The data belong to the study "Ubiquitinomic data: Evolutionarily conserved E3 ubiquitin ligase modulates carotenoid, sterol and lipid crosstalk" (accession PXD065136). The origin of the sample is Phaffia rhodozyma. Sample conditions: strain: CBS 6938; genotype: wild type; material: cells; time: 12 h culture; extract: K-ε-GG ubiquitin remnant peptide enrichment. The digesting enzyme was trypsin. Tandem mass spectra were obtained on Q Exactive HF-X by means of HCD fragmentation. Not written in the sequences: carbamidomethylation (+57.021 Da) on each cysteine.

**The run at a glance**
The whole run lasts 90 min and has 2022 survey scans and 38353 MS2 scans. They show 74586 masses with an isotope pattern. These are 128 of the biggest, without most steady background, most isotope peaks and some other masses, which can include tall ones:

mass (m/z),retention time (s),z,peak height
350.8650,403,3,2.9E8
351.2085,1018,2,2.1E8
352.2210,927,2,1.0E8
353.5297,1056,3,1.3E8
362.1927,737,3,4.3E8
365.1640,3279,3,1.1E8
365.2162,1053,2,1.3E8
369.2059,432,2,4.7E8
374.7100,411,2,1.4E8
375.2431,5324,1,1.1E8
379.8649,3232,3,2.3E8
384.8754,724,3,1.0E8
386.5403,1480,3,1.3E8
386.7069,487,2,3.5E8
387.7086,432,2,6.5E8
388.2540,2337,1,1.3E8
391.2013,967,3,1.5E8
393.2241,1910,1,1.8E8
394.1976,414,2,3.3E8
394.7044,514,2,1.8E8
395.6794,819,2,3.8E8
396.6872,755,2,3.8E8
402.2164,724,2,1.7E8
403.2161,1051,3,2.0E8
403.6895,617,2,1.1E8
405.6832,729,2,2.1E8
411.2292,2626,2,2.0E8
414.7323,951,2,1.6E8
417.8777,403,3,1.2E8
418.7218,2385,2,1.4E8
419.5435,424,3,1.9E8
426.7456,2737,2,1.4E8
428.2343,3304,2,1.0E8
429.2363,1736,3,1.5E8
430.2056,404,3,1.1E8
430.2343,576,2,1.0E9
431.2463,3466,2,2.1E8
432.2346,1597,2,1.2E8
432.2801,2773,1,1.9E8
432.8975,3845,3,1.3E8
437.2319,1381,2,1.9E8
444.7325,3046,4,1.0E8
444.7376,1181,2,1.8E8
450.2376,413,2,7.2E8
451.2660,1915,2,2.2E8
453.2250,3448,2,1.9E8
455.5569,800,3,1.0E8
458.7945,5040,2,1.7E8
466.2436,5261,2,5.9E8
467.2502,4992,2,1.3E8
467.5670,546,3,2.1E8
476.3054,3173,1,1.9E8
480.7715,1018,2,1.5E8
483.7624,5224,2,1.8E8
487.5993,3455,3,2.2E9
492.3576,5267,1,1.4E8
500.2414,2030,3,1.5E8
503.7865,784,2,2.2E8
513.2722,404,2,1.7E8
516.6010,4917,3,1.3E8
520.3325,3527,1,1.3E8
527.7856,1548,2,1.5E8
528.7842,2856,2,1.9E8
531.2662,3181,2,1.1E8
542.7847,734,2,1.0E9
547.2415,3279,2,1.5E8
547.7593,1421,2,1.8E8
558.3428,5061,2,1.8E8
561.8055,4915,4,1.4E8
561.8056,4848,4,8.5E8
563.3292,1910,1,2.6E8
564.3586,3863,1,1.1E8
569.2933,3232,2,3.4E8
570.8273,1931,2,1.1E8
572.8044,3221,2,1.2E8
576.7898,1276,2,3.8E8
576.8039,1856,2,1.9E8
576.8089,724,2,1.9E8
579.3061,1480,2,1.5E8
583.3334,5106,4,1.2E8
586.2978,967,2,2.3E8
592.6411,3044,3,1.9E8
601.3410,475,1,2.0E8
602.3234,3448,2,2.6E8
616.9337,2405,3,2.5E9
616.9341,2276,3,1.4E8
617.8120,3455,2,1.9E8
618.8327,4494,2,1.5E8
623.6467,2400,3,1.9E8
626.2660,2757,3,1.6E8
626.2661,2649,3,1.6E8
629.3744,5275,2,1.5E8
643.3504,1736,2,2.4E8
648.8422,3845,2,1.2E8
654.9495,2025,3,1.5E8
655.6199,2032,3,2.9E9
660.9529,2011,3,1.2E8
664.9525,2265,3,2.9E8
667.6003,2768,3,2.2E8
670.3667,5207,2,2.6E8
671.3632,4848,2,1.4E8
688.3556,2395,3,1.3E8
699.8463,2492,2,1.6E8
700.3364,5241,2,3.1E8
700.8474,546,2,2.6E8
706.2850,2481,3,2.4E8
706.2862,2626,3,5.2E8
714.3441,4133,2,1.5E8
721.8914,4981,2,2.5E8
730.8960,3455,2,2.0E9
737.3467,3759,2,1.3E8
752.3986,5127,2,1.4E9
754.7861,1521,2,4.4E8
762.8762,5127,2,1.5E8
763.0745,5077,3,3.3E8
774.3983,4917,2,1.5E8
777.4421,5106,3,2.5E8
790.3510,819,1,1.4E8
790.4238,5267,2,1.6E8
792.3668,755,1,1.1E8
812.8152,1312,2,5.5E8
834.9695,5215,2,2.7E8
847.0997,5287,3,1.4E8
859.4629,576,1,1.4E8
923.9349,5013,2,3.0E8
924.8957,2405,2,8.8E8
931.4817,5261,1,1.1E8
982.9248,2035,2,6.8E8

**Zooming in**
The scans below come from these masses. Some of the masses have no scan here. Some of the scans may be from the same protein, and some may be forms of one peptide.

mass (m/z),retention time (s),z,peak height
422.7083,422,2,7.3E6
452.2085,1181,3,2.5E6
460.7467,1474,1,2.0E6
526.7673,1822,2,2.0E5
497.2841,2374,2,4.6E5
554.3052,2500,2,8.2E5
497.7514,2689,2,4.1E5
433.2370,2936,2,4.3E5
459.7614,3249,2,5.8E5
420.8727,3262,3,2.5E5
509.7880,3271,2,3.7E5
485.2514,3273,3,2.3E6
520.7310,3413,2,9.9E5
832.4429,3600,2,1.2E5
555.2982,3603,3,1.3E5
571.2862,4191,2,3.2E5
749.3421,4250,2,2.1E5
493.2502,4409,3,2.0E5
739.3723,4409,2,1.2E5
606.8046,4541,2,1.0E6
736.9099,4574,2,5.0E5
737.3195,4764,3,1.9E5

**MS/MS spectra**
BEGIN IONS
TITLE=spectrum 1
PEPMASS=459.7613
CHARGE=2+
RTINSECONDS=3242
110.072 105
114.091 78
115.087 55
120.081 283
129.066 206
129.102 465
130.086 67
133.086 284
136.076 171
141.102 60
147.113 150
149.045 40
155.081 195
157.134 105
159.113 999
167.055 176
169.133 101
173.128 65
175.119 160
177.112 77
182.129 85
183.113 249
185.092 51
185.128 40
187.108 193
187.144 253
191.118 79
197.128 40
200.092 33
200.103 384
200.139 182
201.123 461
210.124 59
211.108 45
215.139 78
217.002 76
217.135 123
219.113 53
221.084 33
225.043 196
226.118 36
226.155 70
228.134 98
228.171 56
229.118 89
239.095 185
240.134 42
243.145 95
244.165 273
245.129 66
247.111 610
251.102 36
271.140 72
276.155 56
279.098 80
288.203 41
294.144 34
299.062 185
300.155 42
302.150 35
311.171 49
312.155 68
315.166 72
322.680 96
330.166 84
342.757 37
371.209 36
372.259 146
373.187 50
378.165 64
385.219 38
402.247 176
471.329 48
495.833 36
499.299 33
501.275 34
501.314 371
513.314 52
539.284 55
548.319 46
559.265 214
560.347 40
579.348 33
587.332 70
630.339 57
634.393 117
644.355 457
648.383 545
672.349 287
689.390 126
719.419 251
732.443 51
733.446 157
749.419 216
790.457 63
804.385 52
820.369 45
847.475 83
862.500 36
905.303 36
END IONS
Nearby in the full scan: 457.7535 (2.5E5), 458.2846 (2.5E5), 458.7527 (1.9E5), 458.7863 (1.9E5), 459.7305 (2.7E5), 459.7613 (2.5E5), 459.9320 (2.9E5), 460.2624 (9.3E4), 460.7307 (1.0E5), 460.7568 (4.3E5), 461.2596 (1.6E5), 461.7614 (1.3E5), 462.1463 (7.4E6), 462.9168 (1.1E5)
Matched peaks:
m/z 175.119: y(1) +R
m/z 288.203: y(2) +L
m/z 402.247: y(3) +N
m/z 501.314: y(4) +V
m/z 648.383: y(5) +F
m/z 719.419: y(6) +A
m/z 790.457: y(7) +A
m/z 847.475: y(8) +G
m/z 129.066: b(2) +AG
m/z 200.103: b(3) +A
m/z 271.140: b(4) +A
m/z 385.219: y(3)-NH3
m/z 243.145: a(4)
m/z 120.081: imm F
Sequence: AGAAFVNLR
Est. probability: 0.99
From: Polyadenylate-binding protein (A0A0F7ST56, Phaffia rhodozyma)
Probably mixed in: SVQVTIDYVKPK (3+, m/z 459.60): y(1) 147.113, b(2) 187.108, y(2) 244.165, b(3) 315.166, y(3) 372.259, y(4) 471.329, y(5) 634.393, y(6) 749.419, y(7) 862.500

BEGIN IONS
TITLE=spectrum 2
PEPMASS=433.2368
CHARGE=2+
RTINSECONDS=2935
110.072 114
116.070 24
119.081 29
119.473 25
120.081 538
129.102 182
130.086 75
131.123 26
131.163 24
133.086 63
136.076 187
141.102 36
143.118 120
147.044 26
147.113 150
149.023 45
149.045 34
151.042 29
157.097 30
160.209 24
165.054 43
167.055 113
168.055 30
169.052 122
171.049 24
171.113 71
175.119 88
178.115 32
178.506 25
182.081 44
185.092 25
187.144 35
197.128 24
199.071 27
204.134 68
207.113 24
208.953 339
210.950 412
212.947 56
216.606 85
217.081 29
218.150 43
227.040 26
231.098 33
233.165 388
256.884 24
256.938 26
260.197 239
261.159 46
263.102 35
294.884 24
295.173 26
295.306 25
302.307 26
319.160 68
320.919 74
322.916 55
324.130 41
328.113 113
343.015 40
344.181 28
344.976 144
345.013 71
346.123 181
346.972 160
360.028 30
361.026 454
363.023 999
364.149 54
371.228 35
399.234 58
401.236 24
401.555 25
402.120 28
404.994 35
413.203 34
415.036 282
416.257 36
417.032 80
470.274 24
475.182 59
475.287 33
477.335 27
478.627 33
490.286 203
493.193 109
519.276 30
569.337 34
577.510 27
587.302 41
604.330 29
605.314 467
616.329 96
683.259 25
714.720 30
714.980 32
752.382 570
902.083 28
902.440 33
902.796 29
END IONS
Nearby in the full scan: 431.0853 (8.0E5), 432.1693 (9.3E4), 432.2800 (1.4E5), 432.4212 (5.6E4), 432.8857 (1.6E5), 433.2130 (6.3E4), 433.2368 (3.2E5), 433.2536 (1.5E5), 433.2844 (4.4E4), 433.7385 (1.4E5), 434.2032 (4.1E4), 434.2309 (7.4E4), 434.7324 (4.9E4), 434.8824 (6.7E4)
Matched peaks:
m/z 147.113: y(1) +K
m/z 260.197: y(2) +I
m/z 490.286: y(4) +TE
m/z 605.314: y(5) +D
m/z 752.382: y(6) +F
m/z 261.159: b(2) +IF
m/z 129.102: y(1)-H2O
m/z 130.086: y(1)-NH3
m/z 371.228: y(3)-H2O
m/z 587.302: y(5)-H2O
m/z 233.165: a(2)
m/z 328.113: internal-DTE-H2O
m/z 344.181: internal-TEI
m/z 346.123: internal-DTE
m/z 364.149: internal-FDT
m/z 493.193: internal-FDTE
m/z 120.081: imm F
Sequence: IFDTEIK
Est. probability: 0.85
From: Polyadenylate-binding protein (A0A0F7ST56, Phaffia rhodozyma)

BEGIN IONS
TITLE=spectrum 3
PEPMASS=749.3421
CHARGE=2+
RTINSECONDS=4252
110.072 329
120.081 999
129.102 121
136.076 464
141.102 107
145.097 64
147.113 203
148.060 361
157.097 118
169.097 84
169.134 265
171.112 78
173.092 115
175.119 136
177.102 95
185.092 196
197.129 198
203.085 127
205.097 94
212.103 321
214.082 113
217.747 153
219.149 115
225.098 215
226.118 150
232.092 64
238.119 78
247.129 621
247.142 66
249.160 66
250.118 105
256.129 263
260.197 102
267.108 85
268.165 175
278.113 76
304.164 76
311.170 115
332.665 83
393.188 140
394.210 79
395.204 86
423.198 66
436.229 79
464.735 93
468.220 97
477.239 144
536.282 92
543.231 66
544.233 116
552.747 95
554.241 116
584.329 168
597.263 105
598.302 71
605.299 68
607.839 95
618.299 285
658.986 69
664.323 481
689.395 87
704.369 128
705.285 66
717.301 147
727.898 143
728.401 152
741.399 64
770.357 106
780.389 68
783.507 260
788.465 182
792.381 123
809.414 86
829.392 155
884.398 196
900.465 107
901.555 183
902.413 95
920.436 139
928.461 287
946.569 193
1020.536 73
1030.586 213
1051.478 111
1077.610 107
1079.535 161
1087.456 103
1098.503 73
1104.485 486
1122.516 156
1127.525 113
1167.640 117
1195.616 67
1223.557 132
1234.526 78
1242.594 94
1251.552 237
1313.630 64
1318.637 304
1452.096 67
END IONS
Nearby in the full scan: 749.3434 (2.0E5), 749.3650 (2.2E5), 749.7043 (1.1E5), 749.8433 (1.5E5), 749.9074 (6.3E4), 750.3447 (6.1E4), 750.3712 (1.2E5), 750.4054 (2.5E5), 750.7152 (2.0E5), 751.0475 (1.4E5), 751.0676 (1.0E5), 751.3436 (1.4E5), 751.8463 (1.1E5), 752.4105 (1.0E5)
Matched peaks:
m/z 148.060: y(1) +E
m/z 247.129: y(2) +V
m/z 278.113: b(2) +NY
m/z 543.231: b(4) +QH
m/z 770.357: b(7) +GGL
m/z 884.398: b(8) +N
m/z 1104.485: b(10) +YG
m/z 552.747: b(10)²⁺
m/z 1251.552: b(11) +F
m/z 1087.456: b(10)-NH3
m/z 544.233: b(10)-NH3²⁺
m/z 1234.526: b(11)-NH3
m/z 250.118: a(2)
m/z 1223.557: a(11)
m/z 304.164: internal-GFV
m/z 110.072: imm H
m/z 120.081: imm F
m/z 136.076: imm Y
Sequence: NYQHGGLNYGFVE
Est. probability: 0.99
From: Polyadenylate-binding protein (A0A0F7ST56, Phaffia rhodozyma)

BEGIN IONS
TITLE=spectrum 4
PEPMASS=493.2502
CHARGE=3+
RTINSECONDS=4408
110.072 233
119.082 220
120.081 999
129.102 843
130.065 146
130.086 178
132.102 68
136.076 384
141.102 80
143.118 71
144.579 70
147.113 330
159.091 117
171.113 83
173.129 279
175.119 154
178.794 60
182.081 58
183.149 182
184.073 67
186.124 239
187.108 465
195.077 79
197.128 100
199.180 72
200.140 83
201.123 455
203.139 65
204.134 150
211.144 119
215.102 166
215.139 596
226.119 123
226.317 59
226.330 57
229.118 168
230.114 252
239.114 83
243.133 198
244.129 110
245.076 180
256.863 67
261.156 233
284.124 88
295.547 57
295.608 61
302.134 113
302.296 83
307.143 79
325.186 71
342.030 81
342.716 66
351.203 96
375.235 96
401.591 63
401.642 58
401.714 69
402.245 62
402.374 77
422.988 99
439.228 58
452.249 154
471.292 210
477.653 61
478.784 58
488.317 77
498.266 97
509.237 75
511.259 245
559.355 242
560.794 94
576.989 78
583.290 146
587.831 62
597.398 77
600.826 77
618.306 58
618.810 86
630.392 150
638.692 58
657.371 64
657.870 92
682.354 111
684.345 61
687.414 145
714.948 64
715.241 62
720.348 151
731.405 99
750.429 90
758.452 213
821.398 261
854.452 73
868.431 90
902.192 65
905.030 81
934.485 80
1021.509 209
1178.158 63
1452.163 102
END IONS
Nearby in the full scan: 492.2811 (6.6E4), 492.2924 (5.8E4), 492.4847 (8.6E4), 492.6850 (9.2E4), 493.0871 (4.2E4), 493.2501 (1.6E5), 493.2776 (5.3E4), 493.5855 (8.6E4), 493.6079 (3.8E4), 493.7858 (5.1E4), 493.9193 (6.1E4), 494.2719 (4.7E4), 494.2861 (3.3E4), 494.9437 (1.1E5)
Matched peaks:
m/z 147.113: y(1) +K
m/z 204.134: y(2) +G
m/z 351.203: y(3) +F
m/z 452.249: y(4) +T
m/z 583.290: y(5) +M
m/z 720.348: y(6) +H
m/z 821.398: y(7) +T
m/z 934.485: y(8) +I
m/z 1021.509: y(9) +S
m/z 511.259: y(9)²⁺
m/z 560.794: y(10)²⁺ +V
m/z 618.306: y(11)²⁺ +D
m/z 243.133: b(2) +LE
m/z 129.102: y(1)-H2O
m/z 130.086: y(1)-NH3
m/z 186.124: y(2)-H2O
m/z 187.108: y(2)-NH3
m/z 439.228: b(8)-H2O²⁺
m/z 215.139: a(2)
m/z 284.124: internal-DVS-H2O
m/z 302.134: internal-DVS
m/z 110.072: imm H
m/z 120.081: imm F
m/z 618.810: y(11)²⁺ M+1
Sequence: LEDVSITHMTFGK
Est. probability: 0.99
From: Polyadenylate-binding protein (A0A0F7ST56, Phaffia rhodozyma)

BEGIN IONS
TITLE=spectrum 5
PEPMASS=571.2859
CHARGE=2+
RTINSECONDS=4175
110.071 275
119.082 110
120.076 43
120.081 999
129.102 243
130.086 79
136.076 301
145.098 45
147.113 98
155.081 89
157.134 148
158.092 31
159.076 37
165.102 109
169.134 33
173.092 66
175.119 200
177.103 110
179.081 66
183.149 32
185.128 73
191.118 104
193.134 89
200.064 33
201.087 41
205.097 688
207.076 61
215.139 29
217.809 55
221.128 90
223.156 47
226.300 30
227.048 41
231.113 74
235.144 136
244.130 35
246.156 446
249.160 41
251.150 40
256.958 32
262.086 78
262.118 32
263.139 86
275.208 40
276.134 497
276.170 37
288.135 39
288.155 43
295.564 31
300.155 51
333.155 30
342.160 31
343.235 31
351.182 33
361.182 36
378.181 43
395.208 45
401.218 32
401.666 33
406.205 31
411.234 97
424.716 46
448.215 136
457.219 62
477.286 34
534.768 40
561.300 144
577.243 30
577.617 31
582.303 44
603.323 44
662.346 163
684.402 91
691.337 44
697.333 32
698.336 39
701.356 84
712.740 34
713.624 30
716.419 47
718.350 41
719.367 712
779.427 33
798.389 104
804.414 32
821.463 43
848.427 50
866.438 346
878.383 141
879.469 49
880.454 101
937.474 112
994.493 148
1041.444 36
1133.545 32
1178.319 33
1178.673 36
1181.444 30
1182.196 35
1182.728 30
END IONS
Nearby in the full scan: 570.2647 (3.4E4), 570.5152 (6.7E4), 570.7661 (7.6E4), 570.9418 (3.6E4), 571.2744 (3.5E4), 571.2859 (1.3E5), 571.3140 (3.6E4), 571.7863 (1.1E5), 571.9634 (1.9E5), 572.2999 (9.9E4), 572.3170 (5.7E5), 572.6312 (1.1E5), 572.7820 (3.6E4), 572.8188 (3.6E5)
Matched peaks:
m/z 175.119: y(1) +R
m/z 246.156: y(2) +A
m/z 361.182: y(3) +D
m/z 448.215: y(4) +S
m/z 561.300: y(5) +L
m/z 662.346: y(6) +T
m/z 719.367: y(7) +G
m/z 866.438: y(8) +F
m/z 937.474: y(9) +A
m/z 994.493: y(10) +G
m/z 205.097: b(2) +FG
m/z 276.134: b(3) +A
m/z 158.092: y(1)-NH3
m/z 701.356: y(7)-H2O
m/z 351.182: y(7)-H2O²⁺
m/z 848.427: y(8)-H2O
m/z 424.716: y(8)-H2O²⁺
m/z 177.103: a(2)
m/z 159.076: internal-GT
m/z 215.139: internal-TL
m/z 333.155: internal-GAFG
m/z 120.081: imm F
Sequence: FGAFGTLSDAR
Est. probability: 0.99
From: Polyadenylate-binding protein (A0A0F7ST56, Phaffia rhodozyma)

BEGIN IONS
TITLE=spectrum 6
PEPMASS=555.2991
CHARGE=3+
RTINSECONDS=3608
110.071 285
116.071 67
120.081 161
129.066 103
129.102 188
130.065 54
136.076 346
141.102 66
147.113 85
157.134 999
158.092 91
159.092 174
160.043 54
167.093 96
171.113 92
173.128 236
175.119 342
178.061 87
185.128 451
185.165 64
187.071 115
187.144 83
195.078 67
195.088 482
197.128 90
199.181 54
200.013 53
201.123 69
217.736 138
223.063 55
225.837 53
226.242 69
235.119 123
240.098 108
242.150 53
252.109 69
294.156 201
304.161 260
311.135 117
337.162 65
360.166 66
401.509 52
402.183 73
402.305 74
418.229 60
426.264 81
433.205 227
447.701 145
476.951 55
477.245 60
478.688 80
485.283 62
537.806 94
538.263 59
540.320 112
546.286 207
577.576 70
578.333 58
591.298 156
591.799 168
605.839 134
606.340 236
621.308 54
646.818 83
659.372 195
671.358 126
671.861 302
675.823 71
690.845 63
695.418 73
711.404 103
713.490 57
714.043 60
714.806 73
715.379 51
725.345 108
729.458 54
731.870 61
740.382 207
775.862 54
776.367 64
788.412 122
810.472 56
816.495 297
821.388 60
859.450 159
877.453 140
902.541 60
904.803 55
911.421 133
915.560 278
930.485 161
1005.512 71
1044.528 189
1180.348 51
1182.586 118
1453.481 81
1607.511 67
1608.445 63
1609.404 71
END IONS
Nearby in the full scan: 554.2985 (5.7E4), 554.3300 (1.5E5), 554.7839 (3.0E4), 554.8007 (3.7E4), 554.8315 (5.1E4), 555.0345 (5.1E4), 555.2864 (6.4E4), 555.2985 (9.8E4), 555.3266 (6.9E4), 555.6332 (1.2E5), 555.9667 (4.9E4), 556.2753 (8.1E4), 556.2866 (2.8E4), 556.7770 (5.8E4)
Matched peaks:
m/z 175.119: y(1) +R
m/z 304.161: y(2) +E
m/z 433.205: y(3) +E
m/z 546.286: y(4) +I
m/z 659.372: y(5) +L
m/z 788.412: y(6) +E
m/z 859.450: y(7) +A
m/z 930.485: y(8) +A
m/z 1044.528: y(9) +N
m/z 591.298: y(10)²⁺ +H
m/z 690.845: y(12)²⁺ +AQ
m/z 740.382: y(13)²⁺ +V
m/z 185.128: b(2) +AI
m/z 1005.512: b(10)
m/z 158.092: y(1)-NH3
m/z 646.818: y(11)-NH3²⁺
m/z 731.870: y(13)-NH3²⁺
m/z 671.861: b(13)-H2O²⁺
m/z 157.134: a(2)
m/z 337.162: internal-AQH
m/z 110.071: imm H
m/z 591.799: y(10)²⁺ M+1
Sequence: AIVAQHNAAELIEER
Est. probability: 0.99
From: Polyadenylate-binding protein (A0A0F7ST56, Phaffia rhodozyma)

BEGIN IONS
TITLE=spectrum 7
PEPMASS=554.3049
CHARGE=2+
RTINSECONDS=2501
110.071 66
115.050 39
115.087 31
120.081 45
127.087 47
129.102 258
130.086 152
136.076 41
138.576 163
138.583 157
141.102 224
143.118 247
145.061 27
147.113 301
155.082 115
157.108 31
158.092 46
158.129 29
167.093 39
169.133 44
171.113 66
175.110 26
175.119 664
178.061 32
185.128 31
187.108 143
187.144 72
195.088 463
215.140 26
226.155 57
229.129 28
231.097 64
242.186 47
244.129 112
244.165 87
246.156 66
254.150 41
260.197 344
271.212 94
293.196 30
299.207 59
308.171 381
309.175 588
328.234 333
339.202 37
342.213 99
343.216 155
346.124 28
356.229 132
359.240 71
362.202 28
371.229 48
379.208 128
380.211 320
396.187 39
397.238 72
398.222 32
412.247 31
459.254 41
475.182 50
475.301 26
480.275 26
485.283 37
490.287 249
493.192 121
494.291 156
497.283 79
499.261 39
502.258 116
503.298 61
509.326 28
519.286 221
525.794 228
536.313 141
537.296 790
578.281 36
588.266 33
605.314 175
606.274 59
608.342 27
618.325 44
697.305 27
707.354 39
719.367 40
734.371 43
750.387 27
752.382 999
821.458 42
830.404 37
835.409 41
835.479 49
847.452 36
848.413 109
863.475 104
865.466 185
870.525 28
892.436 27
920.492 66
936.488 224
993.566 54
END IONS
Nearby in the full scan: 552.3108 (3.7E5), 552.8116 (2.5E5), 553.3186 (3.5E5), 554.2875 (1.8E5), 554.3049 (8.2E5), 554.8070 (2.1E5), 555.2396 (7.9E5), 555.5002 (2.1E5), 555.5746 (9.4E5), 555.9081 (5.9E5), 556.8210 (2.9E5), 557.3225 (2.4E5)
Against scan 2, this peptide measures about 242.14 Da heavier. Recurring here: that scan's y(1), y(2), y(4), y(5) and y(6). Shifted by that mass: scan 2's b(2) to 503.298 (b(3) here).
Matched peaks:
m/z 147.113: y(1) +K
m/z 260.197: y(2) +I
m/z 490.287: y(4) +TE
m/z 605.314: y(5) +D
m/z 752.382: y(6) +F
m/z 865.466: y(7) +I
m/z 356.229: b(2) +K(gg)I
m/z 503.298: b(3) +F
m/z 618.325: b(4) +D
m/z 719.367: b(5) +T
m/z 848.413: b(6) +E
m/z 129.102: y(1)-H2O
m/z 130.086: y(1)-NH3
m/z 242.186: y(2)-H2O
m/z 371.229: y(3)-H2O
m/z 734.371: y(6)-H2O
m/z 847.452: y(7)-H2O
m/z 339.202: b(2)-NH3
m/z 485.283: b(3)-H2O
m/z 830.404: b(6)-H2O
m/z 328.234: a(2)
m/z 475.301: a(3)
m/z 346.124: internal-DTE
m/z 493.192: internal-FDTE
m/z 120.081: imm F
Sequence: K(gg)IFDTEIK
Est. probability: 0.99
From: Polyadenylate-binding protein (A0A0F7ST56, Phaffia rhodozyma)

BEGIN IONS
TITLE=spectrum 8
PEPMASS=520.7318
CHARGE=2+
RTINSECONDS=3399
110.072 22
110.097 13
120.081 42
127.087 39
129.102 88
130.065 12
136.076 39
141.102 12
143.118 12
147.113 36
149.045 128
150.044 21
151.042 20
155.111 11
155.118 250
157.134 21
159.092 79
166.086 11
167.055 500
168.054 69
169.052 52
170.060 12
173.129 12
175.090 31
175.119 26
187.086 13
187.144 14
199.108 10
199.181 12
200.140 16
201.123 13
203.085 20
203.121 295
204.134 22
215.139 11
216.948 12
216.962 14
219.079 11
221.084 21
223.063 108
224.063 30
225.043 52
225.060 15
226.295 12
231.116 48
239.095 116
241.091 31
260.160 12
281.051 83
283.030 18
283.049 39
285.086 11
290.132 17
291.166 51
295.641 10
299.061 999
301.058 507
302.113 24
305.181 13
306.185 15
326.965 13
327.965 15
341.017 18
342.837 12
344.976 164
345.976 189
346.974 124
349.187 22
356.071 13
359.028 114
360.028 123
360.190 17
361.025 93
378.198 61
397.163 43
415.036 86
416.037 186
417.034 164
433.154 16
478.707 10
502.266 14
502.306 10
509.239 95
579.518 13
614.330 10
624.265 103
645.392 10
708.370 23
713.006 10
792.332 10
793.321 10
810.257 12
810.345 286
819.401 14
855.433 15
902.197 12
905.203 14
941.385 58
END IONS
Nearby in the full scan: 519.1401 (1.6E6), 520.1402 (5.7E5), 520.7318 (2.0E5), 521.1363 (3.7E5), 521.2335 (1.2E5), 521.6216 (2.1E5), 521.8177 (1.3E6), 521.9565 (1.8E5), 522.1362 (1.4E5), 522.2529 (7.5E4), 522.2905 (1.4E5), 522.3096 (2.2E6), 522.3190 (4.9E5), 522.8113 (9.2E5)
Matched peaks:
m/z 147.113: y(1) +K
m/z 204.134: y(2) +G
m/z 291.166: y(3) +S
m/z 378.198: y(4) +S
m/z 509.239: y(5) +M
m/z 624.265: y(6) +D
m/z 810.345: y(7) +W
m/z 941.385: y(8) +M
m/z 231.116: b(2) +VM
m/z 129.102: y(1)-H2O
m/z 360.190: y(4)-H2O
m/z 792.332: y(7)-H2O
m/z 793.321: y(7)-NH3
m/z 397.163: y(7)-NH3²⁺
m/z 203.121: a(2)
m/z 159.092: imm W
Sequence: VMWDMSSGK
Est. probability: 0.99
From: Polyadenylate-binding protein (A0A0F7ST56, Phaffia rhodozyma)

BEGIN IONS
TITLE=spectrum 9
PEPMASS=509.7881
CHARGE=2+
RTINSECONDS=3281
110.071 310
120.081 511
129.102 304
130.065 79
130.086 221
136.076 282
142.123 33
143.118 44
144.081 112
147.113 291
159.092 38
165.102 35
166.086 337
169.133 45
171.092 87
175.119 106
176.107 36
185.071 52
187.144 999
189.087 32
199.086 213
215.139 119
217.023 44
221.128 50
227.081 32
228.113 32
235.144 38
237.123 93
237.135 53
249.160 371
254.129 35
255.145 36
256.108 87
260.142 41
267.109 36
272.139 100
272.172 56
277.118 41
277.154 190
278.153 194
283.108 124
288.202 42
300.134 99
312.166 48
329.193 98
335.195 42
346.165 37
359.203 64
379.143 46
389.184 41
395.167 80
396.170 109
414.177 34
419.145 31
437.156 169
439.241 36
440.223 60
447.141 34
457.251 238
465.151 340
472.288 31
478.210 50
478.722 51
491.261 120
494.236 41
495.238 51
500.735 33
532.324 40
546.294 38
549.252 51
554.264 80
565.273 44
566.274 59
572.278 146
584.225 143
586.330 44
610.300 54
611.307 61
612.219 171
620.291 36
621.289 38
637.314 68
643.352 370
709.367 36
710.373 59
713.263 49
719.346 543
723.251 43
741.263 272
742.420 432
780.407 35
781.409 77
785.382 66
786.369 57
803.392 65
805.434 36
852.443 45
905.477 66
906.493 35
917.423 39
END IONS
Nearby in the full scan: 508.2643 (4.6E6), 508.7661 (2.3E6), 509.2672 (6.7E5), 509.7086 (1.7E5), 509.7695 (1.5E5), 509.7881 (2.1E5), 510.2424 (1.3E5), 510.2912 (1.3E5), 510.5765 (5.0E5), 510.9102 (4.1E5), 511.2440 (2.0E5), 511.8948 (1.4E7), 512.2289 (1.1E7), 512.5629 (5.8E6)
Matched peaks:
m/z 175.119: y(1) +R
m/z 272.172: y(2) +P
m/z 359.203: y(3) +S
m/z 472.288: y(4) +L
m/z 586.330: y(5) +N
m/z 643.352: y(6) +G
m/z 742.420: y(7) +V
m/z 905.477: y(8) +Y
m/z 277.154: b(2) +LY
m/z 255.145: y(2)-NH3
m/z 249.160: a(2)
m/z 136.076: imm Y
Sequence: LYVGNLSPR
Est. probability: 0.99
From: Polyadenylate-binding protein (A0A0F7ST56, Phaffia rhodozyma)

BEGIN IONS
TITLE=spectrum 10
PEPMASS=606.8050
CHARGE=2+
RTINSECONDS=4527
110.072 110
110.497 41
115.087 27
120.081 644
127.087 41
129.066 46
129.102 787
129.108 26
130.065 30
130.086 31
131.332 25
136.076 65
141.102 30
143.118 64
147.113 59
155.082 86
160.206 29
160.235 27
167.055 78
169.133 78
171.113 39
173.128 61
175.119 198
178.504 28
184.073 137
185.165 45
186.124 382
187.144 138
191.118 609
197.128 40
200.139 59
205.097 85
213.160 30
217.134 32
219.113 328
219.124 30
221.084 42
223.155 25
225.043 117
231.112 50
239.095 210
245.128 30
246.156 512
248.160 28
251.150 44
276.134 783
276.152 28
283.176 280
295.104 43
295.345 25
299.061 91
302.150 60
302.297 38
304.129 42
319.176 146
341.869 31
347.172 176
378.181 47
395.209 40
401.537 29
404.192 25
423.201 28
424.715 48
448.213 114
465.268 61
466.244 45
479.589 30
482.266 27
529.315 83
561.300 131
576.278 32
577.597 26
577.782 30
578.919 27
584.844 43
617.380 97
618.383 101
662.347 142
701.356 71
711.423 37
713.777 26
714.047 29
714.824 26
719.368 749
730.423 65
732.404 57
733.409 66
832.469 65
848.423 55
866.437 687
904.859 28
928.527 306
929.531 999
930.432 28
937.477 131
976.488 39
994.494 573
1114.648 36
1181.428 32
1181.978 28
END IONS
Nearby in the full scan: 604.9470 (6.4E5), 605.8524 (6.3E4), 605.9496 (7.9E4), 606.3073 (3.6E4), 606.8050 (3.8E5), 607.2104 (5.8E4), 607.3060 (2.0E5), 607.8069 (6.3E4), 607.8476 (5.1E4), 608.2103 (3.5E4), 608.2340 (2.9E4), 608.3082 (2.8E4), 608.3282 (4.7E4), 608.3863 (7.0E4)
Compared with scan 5, the neutral mass is about 71.04 Da heavier. The peaks in common include that scan's y(2), y(4), y(5), y(6), y(7), y(8), y(9) and y(10). Moved by the same mass: scan 5's b(2) to 276.134 (b(3) here), b(3) to 347.172 (b(4) here).
Matched peaks:
m/z 175.119: y(1) +R
m/z 246.156: y(2) +A
m/z 448.213: y(4) +SD
m/z 561.300: y(5) +L
m/z 662.347: y(6) +T
m/z 719.368: y(7) +G
m/z 866.437: y(8) +F
m/z 937.477: y(9) +A
m/z 994.494: y(10) +G
m/z 219.113: b(2) +AF
m/z 276.134: b(3) +G
m/z 347.172: b(4) +A
m/z 701.356: y(7)-H2O
m/z 848.423: y(8)-H2O
m/z 424.715: y(8)-H2O²⁺
m/z 976.488: y(10)-H2O
m/z 191.118: a(2)
m/z 319.176: a(4)
m/z 129.066: internal-GA
m/z 205.097: internal-FG
m/z 423.201: internal-FGAF
m/z 120.081: imm F
Sequence: AFGAFGTLSDAR
Est. probability: 0.99
From: Polyadenylate-binding protein (A0A0F7ST56, Phaffia rhodozyma)

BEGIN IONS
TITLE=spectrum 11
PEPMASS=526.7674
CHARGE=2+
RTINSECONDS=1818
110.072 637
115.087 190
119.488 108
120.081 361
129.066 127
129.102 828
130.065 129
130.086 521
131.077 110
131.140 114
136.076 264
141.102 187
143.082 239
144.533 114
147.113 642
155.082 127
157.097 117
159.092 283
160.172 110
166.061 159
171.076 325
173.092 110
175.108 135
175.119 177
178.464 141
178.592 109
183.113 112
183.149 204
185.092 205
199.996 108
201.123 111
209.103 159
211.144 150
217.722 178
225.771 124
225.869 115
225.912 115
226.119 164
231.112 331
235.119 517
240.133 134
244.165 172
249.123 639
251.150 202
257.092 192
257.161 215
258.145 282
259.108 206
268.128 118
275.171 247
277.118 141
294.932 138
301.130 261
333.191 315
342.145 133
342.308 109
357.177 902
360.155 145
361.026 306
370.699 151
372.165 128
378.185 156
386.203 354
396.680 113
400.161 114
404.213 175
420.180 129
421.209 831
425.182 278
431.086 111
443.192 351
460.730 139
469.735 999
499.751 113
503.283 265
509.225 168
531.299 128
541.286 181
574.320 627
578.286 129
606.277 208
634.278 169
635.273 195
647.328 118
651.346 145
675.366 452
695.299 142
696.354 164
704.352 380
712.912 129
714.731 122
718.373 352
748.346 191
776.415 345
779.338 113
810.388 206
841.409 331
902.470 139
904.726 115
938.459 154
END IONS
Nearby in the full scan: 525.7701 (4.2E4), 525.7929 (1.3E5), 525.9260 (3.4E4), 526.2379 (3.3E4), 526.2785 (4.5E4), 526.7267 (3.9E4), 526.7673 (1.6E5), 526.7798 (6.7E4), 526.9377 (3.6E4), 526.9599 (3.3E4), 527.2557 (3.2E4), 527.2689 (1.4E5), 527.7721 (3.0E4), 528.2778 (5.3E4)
Matched peaks:
m/z 147.113: y(1) +K
m/z 275.171: y(2) +Q
m/z 404.213: y(3) +E
m/z 503.283: y(4) +V
m/z 574.320: y(5) +A
m/z 675.366: y(6) +T
m/z 776.415: y(7) +T
m/z 277.118: b(2) +EF
m/z 129.102: y(1)-H2O
m/z 130.086: y(1)-NH3
m/z 257.161: y(2)-H2O
m/z 258.145: y(2)-NH3
m/z 386.203: y(3)-H2O
m/z 259.108: b(2)-H2O
m/z 360.155: b(3)-H2O
m/z 249.123: a(2)
m/z 357.177: internal-VEQ
m/z 421.209: internal-FTTA
m/z 120.081: imm F
Sequence: EFTTAVEQK
Est. probability: 0.99
From: Polyadenylate-binding protein (A0A0F7ST56, Phaffia rhodozyma)

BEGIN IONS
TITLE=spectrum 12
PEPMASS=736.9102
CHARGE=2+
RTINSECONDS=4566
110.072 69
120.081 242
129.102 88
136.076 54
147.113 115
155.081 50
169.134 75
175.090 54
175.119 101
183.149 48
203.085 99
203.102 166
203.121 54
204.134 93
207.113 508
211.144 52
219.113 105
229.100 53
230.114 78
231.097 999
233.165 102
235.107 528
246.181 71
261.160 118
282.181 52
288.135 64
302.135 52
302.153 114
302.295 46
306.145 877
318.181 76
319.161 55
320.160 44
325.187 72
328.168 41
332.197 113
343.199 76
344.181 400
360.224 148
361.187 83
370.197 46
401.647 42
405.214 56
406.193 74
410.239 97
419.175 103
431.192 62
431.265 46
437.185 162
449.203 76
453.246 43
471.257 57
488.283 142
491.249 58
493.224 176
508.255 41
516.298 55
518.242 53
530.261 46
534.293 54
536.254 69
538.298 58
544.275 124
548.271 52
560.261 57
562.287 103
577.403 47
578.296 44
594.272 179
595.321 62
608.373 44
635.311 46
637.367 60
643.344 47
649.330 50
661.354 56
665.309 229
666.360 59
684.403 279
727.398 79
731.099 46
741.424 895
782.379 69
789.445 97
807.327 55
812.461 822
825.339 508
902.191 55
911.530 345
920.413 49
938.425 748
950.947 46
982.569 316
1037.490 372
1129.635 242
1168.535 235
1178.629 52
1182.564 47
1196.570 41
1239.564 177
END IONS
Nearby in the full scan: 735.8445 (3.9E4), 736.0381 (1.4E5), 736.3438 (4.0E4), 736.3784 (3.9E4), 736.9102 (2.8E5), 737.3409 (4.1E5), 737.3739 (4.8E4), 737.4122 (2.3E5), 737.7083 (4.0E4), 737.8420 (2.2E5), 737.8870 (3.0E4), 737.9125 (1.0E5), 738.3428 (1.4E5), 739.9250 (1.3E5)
Matched peaks:
m/z 147.113: y(1) +K
m/z 246.181: y(2) +V
m/z 360.224: y(3) +N
m/z 488.283: y(4) +Q
m/z 684.403: y(6) +PV
m/z 741.424: y(7) +G
m/z 812.461: y(8) +A
m/z 911.530: y(9) +V
m/z 982.569: y(10) +A
m/z 1129.635: y(11) +F
m/z 231.097: b(2) +TE
m/z 344.181: b(3) +I
m/z 491.249: b(4) +F
m/z 562.287: b(5) +A
m/z 661.354: b(6) +V
m/z 129.102: y(1)-H2O
m/z 343.199: y(3)-NH3
m/z 471.257: y(4)-NH3
m/z 544.275: b(5)-H2O
m/z 643.344: b(6)-H2O
m/z 203.102: a(2)
m/z 534.293: a(5)
m/z 318.181: internal-FAV
m/z 325.187: internal-PVQ
m/z 332.197: internal-IFA
m/z 431.265: internal-IFAV
m/z 538.298: internal-PVQNV
m/z 120.081: imm F
Sequence: TEIFAVAGPVQNVK
Est. probability: 0.99
From: Polyadenylate-binding protein (A0A0F7ST56, Phaffia rhodozyma)

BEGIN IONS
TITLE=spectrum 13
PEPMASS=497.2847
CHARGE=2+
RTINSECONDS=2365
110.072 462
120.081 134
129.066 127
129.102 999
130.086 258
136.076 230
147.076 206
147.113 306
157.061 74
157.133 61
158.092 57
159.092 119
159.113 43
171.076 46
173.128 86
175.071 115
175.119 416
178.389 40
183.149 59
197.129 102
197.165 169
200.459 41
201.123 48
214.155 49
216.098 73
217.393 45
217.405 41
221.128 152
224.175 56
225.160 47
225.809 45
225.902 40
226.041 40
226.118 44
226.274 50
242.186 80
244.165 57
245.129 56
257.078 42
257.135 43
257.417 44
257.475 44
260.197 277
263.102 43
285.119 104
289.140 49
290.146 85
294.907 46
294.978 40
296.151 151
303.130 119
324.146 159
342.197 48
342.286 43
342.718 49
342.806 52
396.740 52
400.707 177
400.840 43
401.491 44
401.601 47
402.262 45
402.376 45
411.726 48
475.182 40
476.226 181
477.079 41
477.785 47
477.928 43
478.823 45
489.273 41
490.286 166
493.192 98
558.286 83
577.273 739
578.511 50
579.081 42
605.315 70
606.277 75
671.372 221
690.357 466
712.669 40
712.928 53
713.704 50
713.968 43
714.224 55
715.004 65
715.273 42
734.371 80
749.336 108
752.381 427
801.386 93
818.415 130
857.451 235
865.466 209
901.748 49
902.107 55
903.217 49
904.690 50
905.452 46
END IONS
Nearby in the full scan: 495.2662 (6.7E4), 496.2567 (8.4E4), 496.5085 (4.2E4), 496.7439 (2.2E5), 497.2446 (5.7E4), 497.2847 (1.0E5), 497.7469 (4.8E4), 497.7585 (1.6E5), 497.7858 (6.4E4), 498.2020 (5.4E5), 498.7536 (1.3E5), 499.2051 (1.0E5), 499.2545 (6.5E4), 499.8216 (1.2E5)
Relative to scan 7, the neutral mass is about 114.04 Da lighter. Recurring here: scan 7's y(1), y(2), y(4), y(5), y(6) and y(7). Moved by the same mass: scan 7's b(2) to 242.186, b(6) to 734.371.
Matched peaks:
m/z 147.113: y(1) +K
m/z 260.197: y(2) +I
m/z 490.286: y(4) +TE
m/z 605.315: y(5) +D
m/z 752.381: y(6) +F
m/z 865.466: y(7) +I
m/z 242.186: b(2) +KI
m/z 734.371: b(6)
m/z 129.102: y(1)-H2O
m/z 130.086: y(1)-NH3
m/z 224.175: b(2)-H2O
m/z 225.160: b(2)-NH3
m/z 120.081: imm F
Sequence: KIFDTEIK
Est. probability: 0.99
From: Polyadenylate-binding protein (A0A0F7ST56, Phaffia rhodozyma)
Probably mixed in: SSQITWDR (2+, m/z 496.74): b(2) 175.071, y(1) 175.119, y(2) 290.146, b(3) 303.130, y(3) 476.226, y(4) 577.273, y(5) 690.357, y(6) 818.415, y(7) 905.452

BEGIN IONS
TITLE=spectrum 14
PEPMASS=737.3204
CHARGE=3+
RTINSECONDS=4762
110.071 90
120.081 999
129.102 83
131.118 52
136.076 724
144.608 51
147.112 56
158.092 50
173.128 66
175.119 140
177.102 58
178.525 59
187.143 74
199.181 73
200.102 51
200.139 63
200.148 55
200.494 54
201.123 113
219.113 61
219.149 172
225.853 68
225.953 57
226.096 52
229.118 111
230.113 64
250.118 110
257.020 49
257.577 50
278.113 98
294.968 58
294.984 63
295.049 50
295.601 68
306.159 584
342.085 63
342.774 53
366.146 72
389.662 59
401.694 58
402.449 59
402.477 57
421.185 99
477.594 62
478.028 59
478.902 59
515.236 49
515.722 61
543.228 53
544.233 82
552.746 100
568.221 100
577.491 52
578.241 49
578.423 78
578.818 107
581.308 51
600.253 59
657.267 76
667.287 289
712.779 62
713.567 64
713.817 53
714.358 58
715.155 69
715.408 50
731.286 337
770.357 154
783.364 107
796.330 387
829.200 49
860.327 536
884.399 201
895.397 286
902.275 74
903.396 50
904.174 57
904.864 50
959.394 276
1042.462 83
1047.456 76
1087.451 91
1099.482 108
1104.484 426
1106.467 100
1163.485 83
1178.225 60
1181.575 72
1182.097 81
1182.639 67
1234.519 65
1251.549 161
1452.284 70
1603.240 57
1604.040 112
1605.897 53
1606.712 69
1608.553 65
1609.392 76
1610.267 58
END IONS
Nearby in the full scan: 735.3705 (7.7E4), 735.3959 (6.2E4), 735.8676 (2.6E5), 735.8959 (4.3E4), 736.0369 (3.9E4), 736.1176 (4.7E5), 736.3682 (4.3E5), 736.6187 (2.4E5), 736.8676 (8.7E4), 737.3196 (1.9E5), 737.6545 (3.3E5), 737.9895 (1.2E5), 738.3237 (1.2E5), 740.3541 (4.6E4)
Against scan 3, the neutral mass is about 712.27 Da heavier. Recurring here: that scan's b(2), b(4), b(7), b(8), b(10), b(10)²⁺ and b(11). Moved by the same mass: that scan's y(1) to 860.327 (y(6) here), y(2) to 959.394 (y(7) here).
Matched peaks:
m/z 175.119: y(1) +R
m/z 306.159: y(2) +M
m/z 421.185: y(3) +D
m/z 568.221: y(4) +M(ox)
m/z 731.286: y(5) +Y
m/z 366.146: y(5)²⁺
m/z 860.327: y(6) +E
m/z 959.394: y(7) +V
m/z 1106.467: y(8) +F
m/z 1163.485: y(9) +G
m/z 278.113: b(2) +NY
m/z 543.228: b(4) +QH
m/z 600.253: b(5) +G
m/z 657.267: b(6) +G
m/z 770.357: b(7) +L
m/z 884.399: b(8) +N
m/z 1047.456: b(9) +Y
m/z 1104.484: b(10) +G
m/z 552.746: b(10)²⁺
m/z 1251.549: b(11) +F
m/z 158.092: y(1)-NH3
m/z 667.287: y(5)-CH4SO
m/z 796.330: y(6)-CH4SO
m/z 895.397: y(7)-CH4SO
m/z 1042.462: y(8)-CH4SO
m/z 1099.482: y(9)-CH4SO
m/z 515.722: b(9)-NH3²⁺
m/z 1087.451: b(10)-NH3
m/z 544.233: b(10)-NH3²⁺
m/z 1234.519: b(11)-NH3
m/z 250.118: a(2)
m/z 515.236: a(4)
m/z 201.123: internal-VE-CO
m/z 229.118: internal-VE
m/z 110.071: imm H
m/z 120.081: imm F
m/z 136.076: imm Y
Sequence: NYQHGGLNYGFVEYM(ox)DMR
Est. probability: 0.99
From: Polyadenylate-binding protein (A0A0F7ST56, Phaffia rhodozyma)

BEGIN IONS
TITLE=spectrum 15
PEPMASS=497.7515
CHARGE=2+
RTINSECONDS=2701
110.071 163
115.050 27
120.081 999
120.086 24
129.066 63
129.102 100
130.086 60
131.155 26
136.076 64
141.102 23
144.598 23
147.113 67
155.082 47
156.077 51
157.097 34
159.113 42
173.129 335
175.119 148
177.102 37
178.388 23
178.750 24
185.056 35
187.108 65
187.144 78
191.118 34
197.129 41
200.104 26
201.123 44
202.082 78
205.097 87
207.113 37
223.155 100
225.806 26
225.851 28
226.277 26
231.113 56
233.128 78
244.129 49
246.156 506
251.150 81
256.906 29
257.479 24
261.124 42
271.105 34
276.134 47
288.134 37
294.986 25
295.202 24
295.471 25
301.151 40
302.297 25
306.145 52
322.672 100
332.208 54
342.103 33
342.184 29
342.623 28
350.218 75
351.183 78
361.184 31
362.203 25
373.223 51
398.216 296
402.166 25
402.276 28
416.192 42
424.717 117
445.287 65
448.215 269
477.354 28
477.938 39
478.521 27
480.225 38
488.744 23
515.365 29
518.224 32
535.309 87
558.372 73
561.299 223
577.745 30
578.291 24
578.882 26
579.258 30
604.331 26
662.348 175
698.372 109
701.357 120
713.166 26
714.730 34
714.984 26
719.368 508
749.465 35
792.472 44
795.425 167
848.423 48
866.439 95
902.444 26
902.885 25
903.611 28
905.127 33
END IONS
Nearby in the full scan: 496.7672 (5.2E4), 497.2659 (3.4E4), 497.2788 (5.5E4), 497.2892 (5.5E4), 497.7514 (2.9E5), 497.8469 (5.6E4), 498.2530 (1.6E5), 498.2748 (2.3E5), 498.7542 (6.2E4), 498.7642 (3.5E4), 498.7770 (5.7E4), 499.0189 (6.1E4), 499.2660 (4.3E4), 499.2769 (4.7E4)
Compared with scan 5, this peptide measures about 147.07 Da lighter. Shared peaks include scan 5's y(1), y(2), y(3), y(4), y(5), y(6), y(7) and y(8). Moved by the same mass: scan 5's b(3) to 129.066 (b(2) here).
Matched peaks:
m/z 175.119: y(1) +R
m/z 246.156: y(2) +A
m/z 361.184: y(3) +D
m/z 448.215: y(4) +S
m/z 561.299: y(5) +L
m/z 662.348: y(6) +T
m/z 719.368: y(7) +G
m/z 866.439: y(8) +F
m/z 129.066: b(2) +GA
m/z 276.134: b(3) +F
m/z 322.672: y(6)-H2O²⁺
m/z 701.357: y(7)-H2O
m/z 351.183: y(7)-H2O²⁺
m/z 848.423: y(8)-H2O
m/z 424.717: y(8)-H2O²⁺
m/z 416.192: b(5)-H2O
m/z 488.744: precursor-H2O²⁺
m/z 173.129: internal-LS-CO
m/z 177.102: internal-FG-CO
m/z 201.123: internal-LS
m/z 205.097: internal-FG
m/z 288.134: internal-FGT-H2O
m/z 306.145: internal-FGT
m/z 120.081: imm F
Sequence: GAFGTLSDAR
Est. probability: 0.99
From: Polyadenylate-binding protein (A0A0F7ST56, Phaffia rhodozyma)

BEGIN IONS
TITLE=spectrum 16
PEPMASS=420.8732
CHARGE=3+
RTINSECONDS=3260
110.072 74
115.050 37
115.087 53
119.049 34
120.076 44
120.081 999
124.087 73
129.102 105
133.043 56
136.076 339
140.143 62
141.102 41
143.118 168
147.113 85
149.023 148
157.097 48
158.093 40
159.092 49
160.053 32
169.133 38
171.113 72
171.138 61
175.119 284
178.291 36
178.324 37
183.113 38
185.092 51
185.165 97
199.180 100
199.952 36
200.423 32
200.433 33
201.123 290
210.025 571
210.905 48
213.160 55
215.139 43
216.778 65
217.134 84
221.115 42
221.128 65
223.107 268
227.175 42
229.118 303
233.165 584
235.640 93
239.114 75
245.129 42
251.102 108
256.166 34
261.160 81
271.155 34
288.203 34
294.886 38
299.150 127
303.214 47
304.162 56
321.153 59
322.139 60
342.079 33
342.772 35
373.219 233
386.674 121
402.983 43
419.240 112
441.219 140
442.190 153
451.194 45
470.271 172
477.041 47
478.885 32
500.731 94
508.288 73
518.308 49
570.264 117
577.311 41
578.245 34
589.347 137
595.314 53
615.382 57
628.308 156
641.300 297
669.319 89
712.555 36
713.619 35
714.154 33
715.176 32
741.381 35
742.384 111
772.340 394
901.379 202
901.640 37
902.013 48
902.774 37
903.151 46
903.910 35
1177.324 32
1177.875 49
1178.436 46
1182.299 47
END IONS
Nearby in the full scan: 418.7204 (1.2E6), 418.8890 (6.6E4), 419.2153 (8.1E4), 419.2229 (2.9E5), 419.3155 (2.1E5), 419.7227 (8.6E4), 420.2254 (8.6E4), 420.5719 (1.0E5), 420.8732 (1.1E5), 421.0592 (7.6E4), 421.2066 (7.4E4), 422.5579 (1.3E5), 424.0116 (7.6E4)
Matched peaks:
m/z 175.119: y(1) +R
m/z 304.162: y(2) +E
m/z 441.219: y(3) +H
m/z 221.115: y(3)²⁺
m/z 570.264: y(4) +E
m/z 641.300: y(5) +A
m/z 321.153: y(5)²⁺
m/z 772.340: y(6) +M
m/z 386.674: y(6)²⁺
m/z 901.379: y(7) +E
m/z 451.194: y(7)²⁺
m/z 500.731: y(8)²⁺ +V
m/z 261.160: b(2) +FI
m/z 158.093: y(1)-NH3
m/z 442.190: y(7)-H2O²⁺
m/z 233.165: a(2)
m/z 110.072: imm H
m/z 120.081: imm F
Sequence: FIVEMAEHER
Est. probability: 0.99
From: Polyadenylate-binding protein (A0A0F7ST56, Phaffia rhodozyma)

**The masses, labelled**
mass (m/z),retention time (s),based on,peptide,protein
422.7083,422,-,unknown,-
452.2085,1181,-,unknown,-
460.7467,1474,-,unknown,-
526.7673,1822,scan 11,EFTTAVEQK,Polyadenylate-binding protein (A0A0F7ST56)
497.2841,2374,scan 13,KIFDTEIK,Polyadenylate-binding protein (A0A0F7ST56)
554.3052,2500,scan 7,K(gg)IFDTEIK,Polyadenylate-binding protein (A0A0F7ST56)
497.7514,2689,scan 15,GAFGTLSDAR,Polyadenylate-binding protein (A0A0F7ST56)
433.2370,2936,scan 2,IFDTEIK,Polyadenylate-binding protein (A0A0F7ST56)
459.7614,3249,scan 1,AGAAFVNLR,Polyadenylate-binding protein (A0A0F7ST56)
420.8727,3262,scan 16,FIVEMAEHER,Polyadenylate-binding protein (A0A0F7ST56)
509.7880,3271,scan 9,LYVGNLSPR,Polyadenylate-binding protein (A0A0F7ST56)
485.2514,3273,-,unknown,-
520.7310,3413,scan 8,VMWDMSSGK,Polyadenylate-binding protein (A0A0F7ST56)
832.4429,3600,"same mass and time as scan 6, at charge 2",AIVAQHNAAELIEER,Polyadenylate-binding protein (A0A0F7ST56)
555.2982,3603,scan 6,AIVAQHNAAELIEER,Polyadenylate-binding protein (A0A0F7ST56)
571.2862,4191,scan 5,FGAFGTLSDAR,Polyadenylate-binding protein (A0A0F7ST56)
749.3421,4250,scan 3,NYQHGGLNYGFVE,Polyadenylate-binding protein (A0A0F7ST56)
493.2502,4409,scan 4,LEDVSITHMTFGK,Polyadenylate-binding protein (A0A0F7ST56)
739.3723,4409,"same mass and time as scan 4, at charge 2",LEDVSITHMTFGK,Polyadenylate-binding protein (A0A0F7ST56)
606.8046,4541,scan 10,AFGAFGTLSDAR,Polyadenylate-binding protein (A0A0F7ST56)
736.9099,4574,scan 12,TEIFAVAGPVQNVK,Polyadenylate-binding protein (A0A0F7ST56)
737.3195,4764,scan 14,NYQHGGLNYGFVEYM(ox)DMR,Polyadenylate-binding protein (A0A0F7ST56)

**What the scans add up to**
- Scans 1, 2, 3, 4, 5, 6, 7, 8, 9, 10, 11, 12, 13, 14, 15 and 16: 15 peptides of Polyadenylate-binding protein (A0A0F7ST56, Phaffia rhodozyma). These scans cover residues 129-143, 165-186, 198-207, 231-239, 328-336, 343-356, 362-379, 392-399 and 436-456 of its 736 residues.